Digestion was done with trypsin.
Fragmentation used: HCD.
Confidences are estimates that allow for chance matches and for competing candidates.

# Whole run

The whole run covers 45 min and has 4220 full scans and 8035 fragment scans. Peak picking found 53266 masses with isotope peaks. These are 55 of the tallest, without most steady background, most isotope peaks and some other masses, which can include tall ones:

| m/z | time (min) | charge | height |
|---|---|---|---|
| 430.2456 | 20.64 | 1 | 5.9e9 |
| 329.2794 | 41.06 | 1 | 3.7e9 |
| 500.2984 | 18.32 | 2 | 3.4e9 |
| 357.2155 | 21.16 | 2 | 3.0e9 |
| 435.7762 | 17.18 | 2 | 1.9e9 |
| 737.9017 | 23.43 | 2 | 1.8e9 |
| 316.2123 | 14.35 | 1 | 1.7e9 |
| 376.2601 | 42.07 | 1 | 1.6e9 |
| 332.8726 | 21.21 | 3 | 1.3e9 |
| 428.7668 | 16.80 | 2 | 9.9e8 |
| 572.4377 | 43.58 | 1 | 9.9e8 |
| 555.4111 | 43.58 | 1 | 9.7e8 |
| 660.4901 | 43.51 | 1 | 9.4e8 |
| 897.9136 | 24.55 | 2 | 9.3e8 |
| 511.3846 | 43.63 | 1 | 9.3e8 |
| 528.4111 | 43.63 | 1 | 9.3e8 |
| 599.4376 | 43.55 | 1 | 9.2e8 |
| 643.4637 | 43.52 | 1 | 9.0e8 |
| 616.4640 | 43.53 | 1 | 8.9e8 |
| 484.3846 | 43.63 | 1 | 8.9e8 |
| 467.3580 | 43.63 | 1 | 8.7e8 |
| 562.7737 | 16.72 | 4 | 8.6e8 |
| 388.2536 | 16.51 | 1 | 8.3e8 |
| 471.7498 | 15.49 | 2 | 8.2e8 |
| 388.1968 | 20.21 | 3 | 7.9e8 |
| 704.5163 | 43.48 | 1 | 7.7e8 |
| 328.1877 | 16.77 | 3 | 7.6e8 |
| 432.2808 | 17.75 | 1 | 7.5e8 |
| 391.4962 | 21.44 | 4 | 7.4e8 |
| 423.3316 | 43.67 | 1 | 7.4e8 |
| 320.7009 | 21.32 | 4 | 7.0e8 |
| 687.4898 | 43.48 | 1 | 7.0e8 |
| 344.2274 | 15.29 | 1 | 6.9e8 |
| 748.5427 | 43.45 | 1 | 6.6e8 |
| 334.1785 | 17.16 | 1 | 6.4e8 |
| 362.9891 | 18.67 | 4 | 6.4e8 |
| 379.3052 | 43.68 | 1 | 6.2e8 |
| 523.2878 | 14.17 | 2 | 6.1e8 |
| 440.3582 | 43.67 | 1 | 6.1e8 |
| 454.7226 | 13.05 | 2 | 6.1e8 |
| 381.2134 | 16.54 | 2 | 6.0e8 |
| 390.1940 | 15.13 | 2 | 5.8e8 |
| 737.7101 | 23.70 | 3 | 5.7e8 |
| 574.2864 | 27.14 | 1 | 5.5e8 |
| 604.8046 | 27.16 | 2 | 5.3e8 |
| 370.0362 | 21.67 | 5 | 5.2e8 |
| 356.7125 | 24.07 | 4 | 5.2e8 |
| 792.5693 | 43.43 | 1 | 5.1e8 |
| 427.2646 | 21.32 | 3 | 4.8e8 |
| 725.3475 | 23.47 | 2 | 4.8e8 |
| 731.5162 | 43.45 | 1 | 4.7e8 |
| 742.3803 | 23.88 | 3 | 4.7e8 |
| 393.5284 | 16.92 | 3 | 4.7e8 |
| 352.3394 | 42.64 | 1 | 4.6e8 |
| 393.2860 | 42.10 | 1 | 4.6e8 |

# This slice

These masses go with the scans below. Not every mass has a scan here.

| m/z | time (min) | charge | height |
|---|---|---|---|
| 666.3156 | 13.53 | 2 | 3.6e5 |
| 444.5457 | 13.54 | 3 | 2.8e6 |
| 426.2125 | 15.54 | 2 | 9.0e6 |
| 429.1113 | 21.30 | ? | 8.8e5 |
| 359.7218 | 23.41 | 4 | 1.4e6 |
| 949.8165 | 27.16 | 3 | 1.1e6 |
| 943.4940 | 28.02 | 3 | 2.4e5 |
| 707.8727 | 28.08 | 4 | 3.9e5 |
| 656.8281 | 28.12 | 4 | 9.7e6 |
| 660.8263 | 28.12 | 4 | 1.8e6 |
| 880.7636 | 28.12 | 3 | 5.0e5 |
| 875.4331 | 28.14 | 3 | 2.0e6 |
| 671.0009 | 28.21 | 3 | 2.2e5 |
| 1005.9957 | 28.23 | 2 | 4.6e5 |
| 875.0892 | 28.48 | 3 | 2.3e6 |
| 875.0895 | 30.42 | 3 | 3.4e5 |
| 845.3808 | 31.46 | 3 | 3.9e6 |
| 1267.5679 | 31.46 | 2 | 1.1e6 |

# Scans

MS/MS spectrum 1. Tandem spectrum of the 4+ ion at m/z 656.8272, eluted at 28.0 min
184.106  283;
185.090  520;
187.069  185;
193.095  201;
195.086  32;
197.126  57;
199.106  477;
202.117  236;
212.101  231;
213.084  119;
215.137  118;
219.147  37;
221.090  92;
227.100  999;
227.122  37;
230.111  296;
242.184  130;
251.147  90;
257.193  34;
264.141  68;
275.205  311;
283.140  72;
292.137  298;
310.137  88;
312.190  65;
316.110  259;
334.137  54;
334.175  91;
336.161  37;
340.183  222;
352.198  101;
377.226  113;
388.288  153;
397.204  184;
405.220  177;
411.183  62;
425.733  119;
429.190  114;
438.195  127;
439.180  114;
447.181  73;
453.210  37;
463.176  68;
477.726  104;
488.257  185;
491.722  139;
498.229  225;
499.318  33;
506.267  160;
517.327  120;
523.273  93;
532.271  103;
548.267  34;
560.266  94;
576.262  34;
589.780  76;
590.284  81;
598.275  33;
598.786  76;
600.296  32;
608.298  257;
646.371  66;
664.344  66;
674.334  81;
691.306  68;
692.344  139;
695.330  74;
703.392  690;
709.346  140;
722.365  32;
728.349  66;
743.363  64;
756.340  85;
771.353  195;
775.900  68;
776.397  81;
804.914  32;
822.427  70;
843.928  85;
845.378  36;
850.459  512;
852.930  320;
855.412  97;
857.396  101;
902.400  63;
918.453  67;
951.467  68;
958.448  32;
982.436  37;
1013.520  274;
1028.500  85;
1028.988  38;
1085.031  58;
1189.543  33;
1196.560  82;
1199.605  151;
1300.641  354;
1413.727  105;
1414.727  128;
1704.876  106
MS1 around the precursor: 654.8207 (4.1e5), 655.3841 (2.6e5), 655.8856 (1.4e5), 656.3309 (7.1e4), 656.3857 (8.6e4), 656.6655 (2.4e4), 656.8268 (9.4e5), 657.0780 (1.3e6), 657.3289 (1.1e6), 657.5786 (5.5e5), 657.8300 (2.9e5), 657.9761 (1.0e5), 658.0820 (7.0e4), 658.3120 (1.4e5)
Candidates, best first:
  QTPEIGYMPGHLTWYFGEELKK: 0.99
Ion assignments: 202.12: a2; 212.10: b2-H2O; 213.08: b2-NH3; 230.11: b2; 257.19: y2-H2O; 275.21: y2; 292.14: internal-PGH; 310.14: b3-NH3; 316.11: internal-GEE; 334.14: internal-FGE; 334.18: internal-IGY; 340.18: internal-PEI; 352.20: y6++; 388.29: y3; 397.20: internal-PEIG; 405.22: internal-PGHL; 425.73: y7++; 429.19: internal-GEEL; 438.20: b4-H2O; 439.18: b4-NH3; 463.18: internal-FGEE; 499.32: y4-H2O; 506.27: internal-PGHLT; 517.33: y4; 560.27: internal-PEIGY; 600.30: y9++; 608.30: b6-H2O; 646.37: y5; 691.31: internal-PEIGYM; 692.34: internal-PGHLTW; 703.39: y6; 771.35: b7-H2O; 775.90: y12++; 776.40: y12++ M+1; 843.93: y14-H2O++; 850.46: y7; 852.93: y14++; 902.40: b8-H2O; 918.45: y15++; 1013.52: y8; 1028.50: y17++; 1085.03: y18++; 1199.61: y9; 1300.64: y10; 1413.73: y11; 1414.73: y11 M+1

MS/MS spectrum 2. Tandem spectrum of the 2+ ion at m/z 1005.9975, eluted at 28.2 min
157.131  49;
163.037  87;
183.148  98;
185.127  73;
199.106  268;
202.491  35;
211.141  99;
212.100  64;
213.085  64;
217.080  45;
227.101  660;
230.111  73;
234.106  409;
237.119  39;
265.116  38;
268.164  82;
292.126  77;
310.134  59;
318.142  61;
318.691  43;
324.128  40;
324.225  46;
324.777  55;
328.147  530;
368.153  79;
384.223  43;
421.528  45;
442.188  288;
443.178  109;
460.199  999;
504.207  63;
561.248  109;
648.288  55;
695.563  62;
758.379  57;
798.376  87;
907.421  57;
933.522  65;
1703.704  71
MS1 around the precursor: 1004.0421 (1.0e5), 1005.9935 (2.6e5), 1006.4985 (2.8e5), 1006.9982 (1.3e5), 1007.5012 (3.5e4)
Candidates, best first:
  ALAQTYQMPIIGYTPETN: 0.90
Ion assignments: 157.13: a2; 183.15: internal-PI-CO; 185.13: b2; 199.11: internal-TP; 211.14: internal-PI; 212.10: internal-QT-H2O; 217.08: y2-NH3; 227.10: internal-PE; 230.11: internal-QT; 234.11: y2; 237.12: internal-TY-CO; 265.12: internal-TY; 292.13: internal-YQ; 310.13: internal-TPE-H2O; 324.23: internal-PII; 328.15: internal-TPE; 384.22: b4; 442.19: y4-H2O; 443.18: y4-NH3; 460.20: y4; 561.25: y5; 758.38: b7-H2O; 907.42: b8

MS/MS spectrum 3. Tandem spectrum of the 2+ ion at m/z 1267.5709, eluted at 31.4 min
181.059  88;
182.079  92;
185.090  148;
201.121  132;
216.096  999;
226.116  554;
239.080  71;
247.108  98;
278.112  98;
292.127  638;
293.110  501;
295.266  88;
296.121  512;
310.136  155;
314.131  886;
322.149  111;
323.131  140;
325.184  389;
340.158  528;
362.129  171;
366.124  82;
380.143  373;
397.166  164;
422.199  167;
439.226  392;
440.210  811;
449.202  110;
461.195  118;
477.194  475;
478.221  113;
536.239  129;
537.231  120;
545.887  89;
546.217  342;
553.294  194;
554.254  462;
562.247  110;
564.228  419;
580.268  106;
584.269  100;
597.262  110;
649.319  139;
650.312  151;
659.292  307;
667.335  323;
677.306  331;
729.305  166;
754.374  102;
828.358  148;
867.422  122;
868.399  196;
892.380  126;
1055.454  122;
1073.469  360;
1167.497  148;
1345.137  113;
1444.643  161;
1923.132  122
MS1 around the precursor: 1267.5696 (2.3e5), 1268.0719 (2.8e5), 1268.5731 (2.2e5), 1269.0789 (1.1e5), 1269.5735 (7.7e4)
Candidates, best first:
  NPQVDIAEDNAFFPSEYSLSQY: 0.90
Ion assignments: 182.08: y1; 292.13: y2-H2O; 293.11: y2-NH3; 296.12: internal-PSE-H2O; 310.14: y2; 314.13: internal-PSE; 322.15: b3-H2O; 323.13: b3-NH3; 325.18: internal-PQV; 340.16: b3; 380.14: y3-NH3; 397.17: y3; 422.20: b4-NH3; 439.23: b4; 440.21: internal-PQVD; 477.19: internal-PSEY; 536.24: b5-H2O; 537.23: b5-NH3; 553.29: internal-PQVDI; 554.25: b5; 564.23: internal-PSEYS; 649.32: b6-H2O; 650.31: b6-NH3; 667.34: b6; 677.31: internal-PSEYSL; 867.42: b8; 1055.45: y9-H2O; 1073.47: y9

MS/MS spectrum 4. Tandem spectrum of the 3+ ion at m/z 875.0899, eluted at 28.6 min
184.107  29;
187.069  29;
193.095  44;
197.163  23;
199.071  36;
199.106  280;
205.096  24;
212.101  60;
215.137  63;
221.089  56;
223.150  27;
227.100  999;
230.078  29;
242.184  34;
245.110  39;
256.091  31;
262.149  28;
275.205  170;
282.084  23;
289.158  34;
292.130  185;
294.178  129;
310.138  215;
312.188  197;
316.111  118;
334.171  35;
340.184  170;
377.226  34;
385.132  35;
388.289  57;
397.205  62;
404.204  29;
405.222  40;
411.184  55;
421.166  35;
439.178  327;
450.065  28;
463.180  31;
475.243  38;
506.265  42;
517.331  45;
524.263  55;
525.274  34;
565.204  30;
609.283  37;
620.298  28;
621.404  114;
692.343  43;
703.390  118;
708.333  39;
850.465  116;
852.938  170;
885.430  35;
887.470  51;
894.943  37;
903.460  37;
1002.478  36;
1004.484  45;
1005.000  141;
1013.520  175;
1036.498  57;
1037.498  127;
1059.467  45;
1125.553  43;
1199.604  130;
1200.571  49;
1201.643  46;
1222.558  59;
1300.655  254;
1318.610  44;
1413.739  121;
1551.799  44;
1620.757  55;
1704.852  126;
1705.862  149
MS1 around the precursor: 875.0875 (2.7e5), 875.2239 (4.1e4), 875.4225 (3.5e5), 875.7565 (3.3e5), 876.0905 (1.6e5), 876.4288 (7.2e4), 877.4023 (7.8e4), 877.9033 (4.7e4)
Against scan 1, the neutral mass is about 1.03 Da lighter. The peaks in common include scan 1's y4, y6, y7, y8, y9, y10, y11 and y14++.
Candidates, best first:
  [Gln->pyro-Glu]-QTPEIGYM[Oxidation]PGHLTWYFGEELKK: 0.99
Ion assignments: 275.21: y2; 292.13: b3-H2O; 310.14: b3; 316.11: internal-GEE; 334.17: internal-IGY; 340.18: internal-PEI; 388.29: y3; 397.21: internal-PEIG; 405.22: internal-PGHL; 411.18: a4; 421.17: b4-H2O; 439.18: b4; 463.18: internal-FGEE; 506.27: internal-PGHLT; 517.33: y4; 609.28: b6; 692.34: internal-PGHLTW; 703.39: y6; 850.47: y7; 852.94: y14++; 1013.52: y8; 1036.50: y17++; 1199.60: y9; 1300.66: y10; 1413.74: y11; 1704.85: y14; 1705.86: y14 M+1

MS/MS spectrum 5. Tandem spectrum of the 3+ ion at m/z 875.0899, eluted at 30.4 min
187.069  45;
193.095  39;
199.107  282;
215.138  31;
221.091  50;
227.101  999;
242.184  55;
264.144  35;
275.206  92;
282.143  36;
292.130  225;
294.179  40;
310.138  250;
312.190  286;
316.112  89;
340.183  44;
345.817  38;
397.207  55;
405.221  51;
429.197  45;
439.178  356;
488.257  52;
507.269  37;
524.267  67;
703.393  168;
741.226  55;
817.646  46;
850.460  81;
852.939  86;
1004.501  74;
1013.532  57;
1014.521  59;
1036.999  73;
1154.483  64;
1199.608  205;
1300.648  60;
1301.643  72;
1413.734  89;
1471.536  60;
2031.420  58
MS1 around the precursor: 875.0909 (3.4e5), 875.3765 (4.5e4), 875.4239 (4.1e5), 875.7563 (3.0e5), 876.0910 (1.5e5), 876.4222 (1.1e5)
Same precursor as scan 4, but 2 min later. Recurring here: that scan's y2, y6, y7, y8, y9, y10, y11 and y14++.
Candidates, best first:
  [Gln->pyro-Glu]-QTPEIGYM[Oxidation]PGHLTWYFGEELKK: 0.90
Ion assignments: 275.21: y2; 282.14: a3; 292.13: b3-H2O; 310.14: b3; 316.11: internal-GEE; 340.18: internal-PEI; 397.21: internal-PEIG; 405.22: internal-PGHL; 429.20: internal-GEEL; 439.18: b4; 507.27: y8++; 703.39: y6; 850.46: y7; 852.94: y14++; 1013.53: y8; 1199.61: y9; 1300.65: y10; 1301.64: y10 M+1; 1413.73: y11

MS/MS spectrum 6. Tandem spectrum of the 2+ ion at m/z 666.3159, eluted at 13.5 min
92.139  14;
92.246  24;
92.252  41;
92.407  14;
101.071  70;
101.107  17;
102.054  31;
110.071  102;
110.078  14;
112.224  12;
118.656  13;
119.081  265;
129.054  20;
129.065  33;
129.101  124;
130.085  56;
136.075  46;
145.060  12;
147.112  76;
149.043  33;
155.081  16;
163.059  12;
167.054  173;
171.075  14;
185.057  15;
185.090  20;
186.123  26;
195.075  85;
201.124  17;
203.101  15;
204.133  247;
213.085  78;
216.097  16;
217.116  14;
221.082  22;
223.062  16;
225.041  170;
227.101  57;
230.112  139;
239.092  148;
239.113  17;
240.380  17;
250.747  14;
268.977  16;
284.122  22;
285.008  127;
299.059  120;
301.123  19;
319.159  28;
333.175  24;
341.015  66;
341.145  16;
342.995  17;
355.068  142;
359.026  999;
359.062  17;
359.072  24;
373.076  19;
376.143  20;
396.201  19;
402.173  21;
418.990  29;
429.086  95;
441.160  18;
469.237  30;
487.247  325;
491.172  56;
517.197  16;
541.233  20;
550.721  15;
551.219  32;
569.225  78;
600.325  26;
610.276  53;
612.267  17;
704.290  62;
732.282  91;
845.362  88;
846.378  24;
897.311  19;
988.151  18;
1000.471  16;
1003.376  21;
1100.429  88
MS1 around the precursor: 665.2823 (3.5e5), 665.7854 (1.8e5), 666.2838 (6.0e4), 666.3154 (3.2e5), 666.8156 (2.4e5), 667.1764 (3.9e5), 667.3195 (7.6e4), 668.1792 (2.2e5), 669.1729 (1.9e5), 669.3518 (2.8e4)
Candidates, best first:
  GASDTHYIPGEGK: 0.99
Ion assignments: 101.07: a2; 101.11: imm(K); 102.05: imm(E); 110.07: imm(H); 129.07: b2; 129.10: y1-H2O; 130.09: y1-NH3; 136.08: imm(Y); 147.11: y1; 186.12: y2-H2O; 204.13: y2; 216.10: b3; 284.12: internal-PGE; 333.18: y3; 341.15: internal-PGEG; 402.17: internal-THY; 469.24: y5-H2O; 487.25: y5; 517.20: internal-DTHY; 541.23: a6; 551.22: b6-H2O; 569.23: b6; 600.33: y6; 704.29: a7; 732.28: b7; 845.36: b8

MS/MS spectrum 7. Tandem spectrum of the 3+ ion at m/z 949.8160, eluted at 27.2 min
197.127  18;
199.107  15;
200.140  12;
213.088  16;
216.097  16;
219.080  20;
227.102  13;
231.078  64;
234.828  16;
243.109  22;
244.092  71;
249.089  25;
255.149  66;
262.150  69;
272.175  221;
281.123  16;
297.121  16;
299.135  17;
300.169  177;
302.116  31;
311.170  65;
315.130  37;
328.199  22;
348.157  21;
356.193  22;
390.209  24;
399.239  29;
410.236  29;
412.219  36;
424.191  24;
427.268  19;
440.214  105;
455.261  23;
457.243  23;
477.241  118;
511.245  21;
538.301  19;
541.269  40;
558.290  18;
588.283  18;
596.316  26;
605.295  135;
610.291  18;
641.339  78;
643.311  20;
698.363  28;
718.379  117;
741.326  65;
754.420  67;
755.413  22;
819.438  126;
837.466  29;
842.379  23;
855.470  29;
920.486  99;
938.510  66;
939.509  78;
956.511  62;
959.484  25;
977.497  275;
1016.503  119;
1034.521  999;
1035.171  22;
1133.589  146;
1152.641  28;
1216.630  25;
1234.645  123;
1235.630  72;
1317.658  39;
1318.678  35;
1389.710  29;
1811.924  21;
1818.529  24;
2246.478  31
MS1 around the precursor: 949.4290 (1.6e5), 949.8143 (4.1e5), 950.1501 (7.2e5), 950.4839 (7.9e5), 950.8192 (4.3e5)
Candidates, best first:
  WLVGGGALTTPVNEAM[Oxidation]TVGGTTLQSQSR: 0.99
Ion assignments: 197.13: internal-PV; 199.11: internal-TP; 216.10: internal-QS; 219.08: internal-AM[Oxidation]; 231.08: internal-M[Oxidation]T-H2O; 243.11: internal-GGGA; 244.09: internal-NE; 249.09: internal-M[Oxidation]T; 262.15: y2; 272.18: a2; 297.12: internal-NEA-H2O; 300.17: b2; 311.17: internal-PVN; 315.13: internal-NEA; 348.16: internal-M[Oxidation]TV; 390.21: y3; 399.24: b3; 412.22: internal-TPVN; 440.21: internal-PVNE; 457.24: internal-LQSQ; 477.24: y4; 558.29: y11-H2O++; 588.28: y5-NH3; 605.30: y5; 641.34: b7; 718.38: y6; 754.42: b8; 819.44: y7; 837.47: b9-H2O; 855.47: b9; 920.49: y8; 938.51: b10-H2O; 939.51: b10-H2O M+1; 956.51: b10; 959.48: y9-H2O; 977.50: y9; 1016.50: y10-H2O; 1034.52: y10; 1133.59: y11; 1152.64: b12; 1216.63: y12-H2O; 1234.65: y12

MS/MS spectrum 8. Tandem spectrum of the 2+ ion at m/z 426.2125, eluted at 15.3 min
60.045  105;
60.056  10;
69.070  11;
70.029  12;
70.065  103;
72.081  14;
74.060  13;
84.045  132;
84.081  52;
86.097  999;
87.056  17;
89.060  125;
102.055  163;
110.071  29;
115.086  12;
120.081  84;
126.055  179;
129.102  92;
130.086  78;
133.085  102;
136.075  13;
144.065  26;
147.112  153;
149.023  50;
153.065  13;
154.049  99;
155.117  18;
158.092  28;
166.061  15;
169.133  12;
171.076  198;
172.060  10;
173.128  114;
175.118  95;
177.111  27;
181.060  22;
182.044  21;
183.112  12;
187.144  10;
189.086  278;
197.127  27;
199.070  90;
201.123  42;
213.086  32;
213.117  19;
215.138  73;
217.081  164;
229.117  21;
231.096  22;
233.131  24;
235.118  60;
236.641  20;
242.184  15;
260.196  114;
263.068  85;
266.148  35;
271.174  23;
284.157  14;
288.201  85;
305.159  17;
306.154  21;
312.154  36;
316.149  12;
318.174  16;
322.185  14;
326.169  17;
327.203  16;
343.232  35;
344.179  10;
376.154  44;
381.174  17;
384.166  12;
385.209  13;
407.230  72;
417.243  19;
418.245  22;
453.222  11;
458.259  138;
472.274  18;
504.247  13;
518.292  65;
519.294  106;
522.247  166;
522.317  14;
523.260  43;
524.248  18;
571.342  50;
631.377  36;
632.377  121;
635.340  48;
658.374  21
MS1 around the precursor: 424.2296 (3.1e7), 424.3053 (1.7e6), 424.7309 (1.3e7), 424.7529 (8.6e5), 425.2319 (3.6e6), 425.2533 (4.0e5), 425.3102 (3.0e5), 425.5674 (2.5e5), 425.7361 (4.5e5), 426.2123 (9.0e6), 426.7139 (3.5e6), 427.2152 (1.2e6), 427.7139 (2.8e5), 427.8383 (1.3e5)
Candidates, best first:
  ESLDM[Oxidation]IK: 0.95
Ion assignments: 60.05: imm(S); 84.05: imm(E-H2O); 84.08: imm(K-NH3); 86.10: imm(L/I); 102.06: a1; 129.10: y1-H2O; 130.09: y1-NH3; 147.11: y1; 189.09: a2; 199.07: b2-H2O; 217.08: b2; 242.18: y2-H2O; 260.20: y2; 312.15: b3-H2O; 316.15: internal-SLD; 318.17: y5++; 343.23: y3-CH4SO; 376.15: internal-LDM[Oxidation]; 407.23: y3; 458.26: y4-CH4SO; 504.25: y4-H2O; 571.34: y5-CH4SO; 635.34: y5; 658.37: y6-CH4SO

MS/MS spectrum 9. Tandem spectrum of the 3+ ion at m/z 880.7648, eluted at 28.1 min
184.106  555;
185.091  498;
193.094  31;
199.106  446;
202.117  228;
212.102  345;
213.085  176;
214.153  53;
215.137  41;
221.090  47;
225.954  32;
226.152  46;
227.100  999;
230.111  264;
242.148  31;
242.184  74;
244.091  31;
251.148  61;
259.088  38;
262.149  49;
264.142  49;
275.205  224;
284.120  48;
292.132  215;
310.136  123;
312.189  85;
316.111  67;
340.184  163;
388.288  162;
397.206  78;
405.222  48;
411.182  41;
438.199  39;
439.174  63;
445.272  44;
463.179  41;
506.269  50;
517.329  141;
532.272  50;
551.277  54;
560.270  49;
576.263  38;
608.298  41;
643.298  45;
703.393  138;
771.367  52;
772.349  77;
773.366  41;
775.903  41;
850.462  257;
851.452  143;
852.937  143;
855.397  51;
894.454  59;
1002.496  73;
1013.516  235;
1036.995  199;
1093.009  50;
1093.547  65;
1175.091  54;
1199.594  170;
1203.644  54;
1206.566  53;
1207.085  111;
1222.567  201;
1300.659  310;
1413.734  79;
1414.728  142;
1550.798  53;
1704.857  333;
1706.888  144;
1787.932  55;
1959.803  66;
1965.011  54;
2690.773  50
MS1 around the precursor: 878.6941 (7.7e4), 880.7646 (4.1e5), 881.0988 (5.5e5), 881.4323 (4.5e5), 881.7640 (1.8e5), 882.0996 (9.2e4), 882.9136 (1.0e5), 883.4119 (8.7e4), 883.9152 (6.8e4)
Against scan 1, this peptide measures about 15.99 Da heavier. Recurring here: that scan's y6, y7, y8, y9, y10, y11, y12++ and y14++.
Candidates, best first:
  QTPEIGYM[Oxidation]PGHLTWYFGEELKK: 0.99
Ion assignments: 202.12: a2; 212.10: b2-H2O; 213.09: b2-NH3; 230.11: b2; 275.21: y2; 310.14: b3-NH3; 316.11: internal-GEE; 340.18: internal-PEI; 388.29: y3; 397.21: internal-PEIG; 405.22: internal-PGHL; 438.20: b4-H2O; 439.17: b4-NH3; 463.18: internal-FGEE; 506.27: internal-PGHLT; 517.33: y4; 551.28: b5-H2O; 560.27: internal-PEIGY; 608.30: b6-H2O; 703.39: y6; 771.37: b7-H2O; 772.35: b7-NH3; 775.90: y12++; 850.46: y7; 852.94: y14++; 1013.52: y8; 1199.59: y9; 1300.66: y10; 1413.73: y11; 1550.80: y12; 1704.86: y14

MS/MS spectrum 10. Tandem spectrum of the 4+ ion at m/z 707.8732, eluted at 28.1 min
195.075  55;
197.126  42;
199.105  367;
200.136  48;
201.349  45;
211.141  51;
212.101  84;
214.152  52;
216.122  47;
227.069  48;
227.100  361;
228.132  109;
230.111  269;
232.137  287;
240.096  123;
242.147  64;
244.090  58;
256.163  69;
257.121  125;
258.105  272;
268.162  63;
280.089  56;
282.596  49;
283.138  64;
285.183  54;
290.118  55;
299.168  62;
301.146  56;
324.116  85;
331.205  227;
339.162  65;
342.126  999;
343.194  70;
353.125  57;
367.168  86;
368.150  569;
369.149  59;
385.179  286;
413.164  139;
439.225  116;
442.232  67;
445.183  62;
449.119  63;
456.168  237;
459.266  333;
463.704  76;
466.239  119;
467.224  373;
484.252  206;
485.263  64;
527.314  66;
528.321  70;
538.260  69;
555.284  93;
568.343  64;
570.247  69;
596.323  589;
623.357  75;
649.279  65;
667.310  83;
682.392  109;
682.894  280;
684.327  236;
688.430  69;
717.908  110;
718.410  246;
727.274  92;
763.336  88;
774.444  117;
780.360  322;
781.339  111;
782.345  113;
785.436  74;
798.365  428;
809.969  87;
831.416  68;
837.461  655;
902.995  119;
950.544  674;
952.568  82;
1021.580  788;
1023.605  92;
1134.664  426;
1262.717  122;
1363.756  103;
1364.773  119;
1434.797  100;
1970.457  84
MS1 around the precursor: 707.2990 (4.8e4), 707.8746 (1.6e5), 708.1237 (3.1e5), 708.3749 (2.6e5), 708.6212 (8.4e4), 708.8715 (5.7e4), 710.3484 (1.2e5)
Candidates, best first:
  QQQVAENPEDAALATQLALQLHQVGR: 0.99
Ion assignments: 199.11: internal-PE-CO; 200.14: internal-QV-CO; 212.10: internal-NP; 214.15: internal-QL-CO; 227.10: internal-PE; 228.13: internal-QV; 230.11: internal-TQ; 232.14: y2; 240.10: b2-NH3; 242.15: internal-QL; 244.09: internal-EN; 256.16: internal-AAL; 257.12: b2; 258.11: internal-DAA; 283.14: internal-ATQ-H2O; 299.17: internal-QVA; 301.15: internal-ATQ; 324.12: internal-PED-H2O; 331.21: y3; 342.13: internal-PED; 343.19: internal-TQL; 367.17: b3-H2O; 368.15: b3-NH3; 385.18: b3; 413.16: internal-PEDA; 442.23: y4-NH3; 456.17: internal-NPED; 459.27: y4; 466.24: b4-H2O; 467.22: b4-NH3; 484.25: b4; 538.26: b5-NH3; 555.28: b5; 596.32: y5; 623.36: y11-NH3++; 667.31: b6-NH3; 682.39: y12++; 684.33: b6; 717.91: y13++; 774.44: y14++; 780.36: b7-H2O; 781.34: b7-NH3; 798.37: b7; 809.97: y15++; 837.46: y7; 903.00: y17++; 950.54: y8; 1021.58: y9; 1134.66: y10; 1262.72: y11; 1363.76: y12; 1434.80: y13

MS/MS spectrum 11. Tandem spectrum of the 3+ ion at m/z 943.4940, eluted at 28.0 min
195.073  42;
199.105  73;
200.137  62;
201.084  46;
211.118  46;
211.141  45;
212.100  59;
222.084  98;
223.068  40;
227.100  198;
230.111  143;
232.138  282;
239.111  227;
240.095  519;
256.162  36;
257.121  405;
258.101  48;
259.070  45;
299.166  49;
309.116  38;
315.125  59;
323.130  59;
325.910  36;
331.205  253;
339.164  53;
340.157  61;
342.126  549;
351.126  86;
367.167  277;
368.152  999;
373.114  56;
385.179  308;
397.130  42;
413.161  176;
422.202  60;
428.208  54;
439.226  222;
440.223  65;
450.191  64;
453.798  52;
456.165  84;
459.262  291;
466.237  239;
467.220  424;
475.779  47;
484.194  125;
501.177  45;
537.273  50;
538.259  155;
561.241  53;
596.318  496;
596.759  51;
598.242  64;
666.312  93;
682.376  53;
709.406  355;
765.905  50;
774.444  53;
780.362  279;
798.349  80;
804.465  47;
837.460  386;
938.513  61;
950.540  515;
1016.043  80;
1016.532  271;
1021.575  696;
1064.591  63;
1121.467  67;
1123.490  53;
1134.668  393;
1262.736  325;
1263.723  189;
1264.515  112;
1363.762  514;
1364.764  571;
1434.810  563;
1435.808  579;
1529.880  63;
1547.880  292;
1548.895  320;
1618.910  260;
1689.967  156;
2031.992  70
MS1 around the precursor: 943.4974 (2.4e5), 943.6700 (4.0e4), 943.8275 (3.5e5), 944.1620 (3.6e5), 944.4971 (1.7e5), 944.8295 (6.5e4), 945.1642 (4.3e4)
Same neutral mass as scan 10, in a different charge state and at about the same time. Shared peaks include scan 10's y7, y8, y9, y10, y11, y12, y13 and y14++.
Candidates, best first:
  QQQVAENPEDAALATQLALQLHQVGR: 0.99
Ion assignments: 199.11: internal-PE-CO; 201.08: internal-AE; 212.10: internal-NP; 227.10: internal-PE; 230.11: internal-TQ; 232.14: y2; 239.11: b2-H2O; 240.10: b2-NH3; 256.16: internal-AAL; 257.12: b2; 299.17: internal-QVA; 315.13: internal-AEN; 331.21: y3; 342.13: internal-PED; 367.17: b3-H2O; 368.15: b3-NH3; 385.18: b3; 413.16: internal-PEDA; 428.21: internal-QVAE; 456.17: internal-NPED; 459.26: y4; 466.24: b4-H2O; 467.22: b4-NH3; 475.78: y8++; 537.27: b5-H2O; 538.26: b5-NH3; 596.32: y5; 666.31: b6-H2O; 682.38: y12++; 709.41: y6; 774.44: y14++; 780.36: b7-H2O; 837.46: y7; 950.54: y8; 1016.04: y19++; 1021.58: y9; 1121.47: b10-H2O; 1134.67: y10; 1262.74: y11; 1264.52: b12-NH3; 1363.76: y12; 1364.76: y12 M+1; 1434.81: y13; 1435.81: y13 M+1; 1529.88: y14-H2O; 1547.88: y14; 1548.90: y14 M+1; 1618.91: y15; 1689.97: y16

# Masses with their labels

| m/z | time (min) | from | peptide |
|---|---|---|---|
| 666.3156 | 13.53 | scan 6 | GASDTHYIPGEGK |
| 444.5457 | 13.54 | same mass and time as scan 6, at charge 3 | GASDTHYIPGEGK |
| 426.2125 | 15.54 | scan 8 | ESLDM[Oxidation]IK |
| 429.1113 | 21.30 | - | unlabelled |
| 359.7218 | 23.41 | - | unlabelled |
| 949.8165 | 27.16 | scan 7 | WLVGGGALTTPVNEAM[Oxidation]TVGGTTLQSQSR |
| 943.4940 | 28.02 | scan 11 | QQQVAENPEDAALATQLALQLHQVGR |
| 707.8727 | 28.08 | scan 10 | QQQVAENPEDAALATQLALQLHQVGR |
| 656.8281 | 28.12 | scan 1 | QTPEIGYMPGHLTWYFGEELKK |
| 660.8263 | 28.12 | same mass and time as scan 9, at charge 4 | QTPEIGYM[Oxidation]PGHLTWYFGEELKK |
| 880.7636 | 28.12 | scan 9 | QTPEIGYM[Oxidation]PGHLTWYFGEELKK |
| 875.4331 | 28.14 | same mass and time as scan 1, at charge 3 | QTPEIGYMPGHLTWYFGEELKK |
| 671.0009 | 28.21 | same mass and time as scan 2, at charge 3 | ALAQTYQMPIIGYTPETN |
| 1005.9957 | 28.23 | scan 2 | ALAQTYQMPIIGYTPETN |
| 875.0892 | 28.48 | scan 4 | [Gln->pyro-Glu]-QTPEIGYM[Oxidation]PGHLTWYFGEELKK |
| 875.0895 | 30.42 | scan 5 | [Gln->pyro-Glu]-QTPEIGYM[Oxidation]PGHLTWYFGEELKK |
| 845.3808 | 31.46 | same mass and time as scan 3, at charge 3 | NPQVDIAEDNAFFPSEYSLSQY |
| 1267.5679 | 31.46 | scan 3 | NPQVDIAEDNAFFPSEYSLSQY |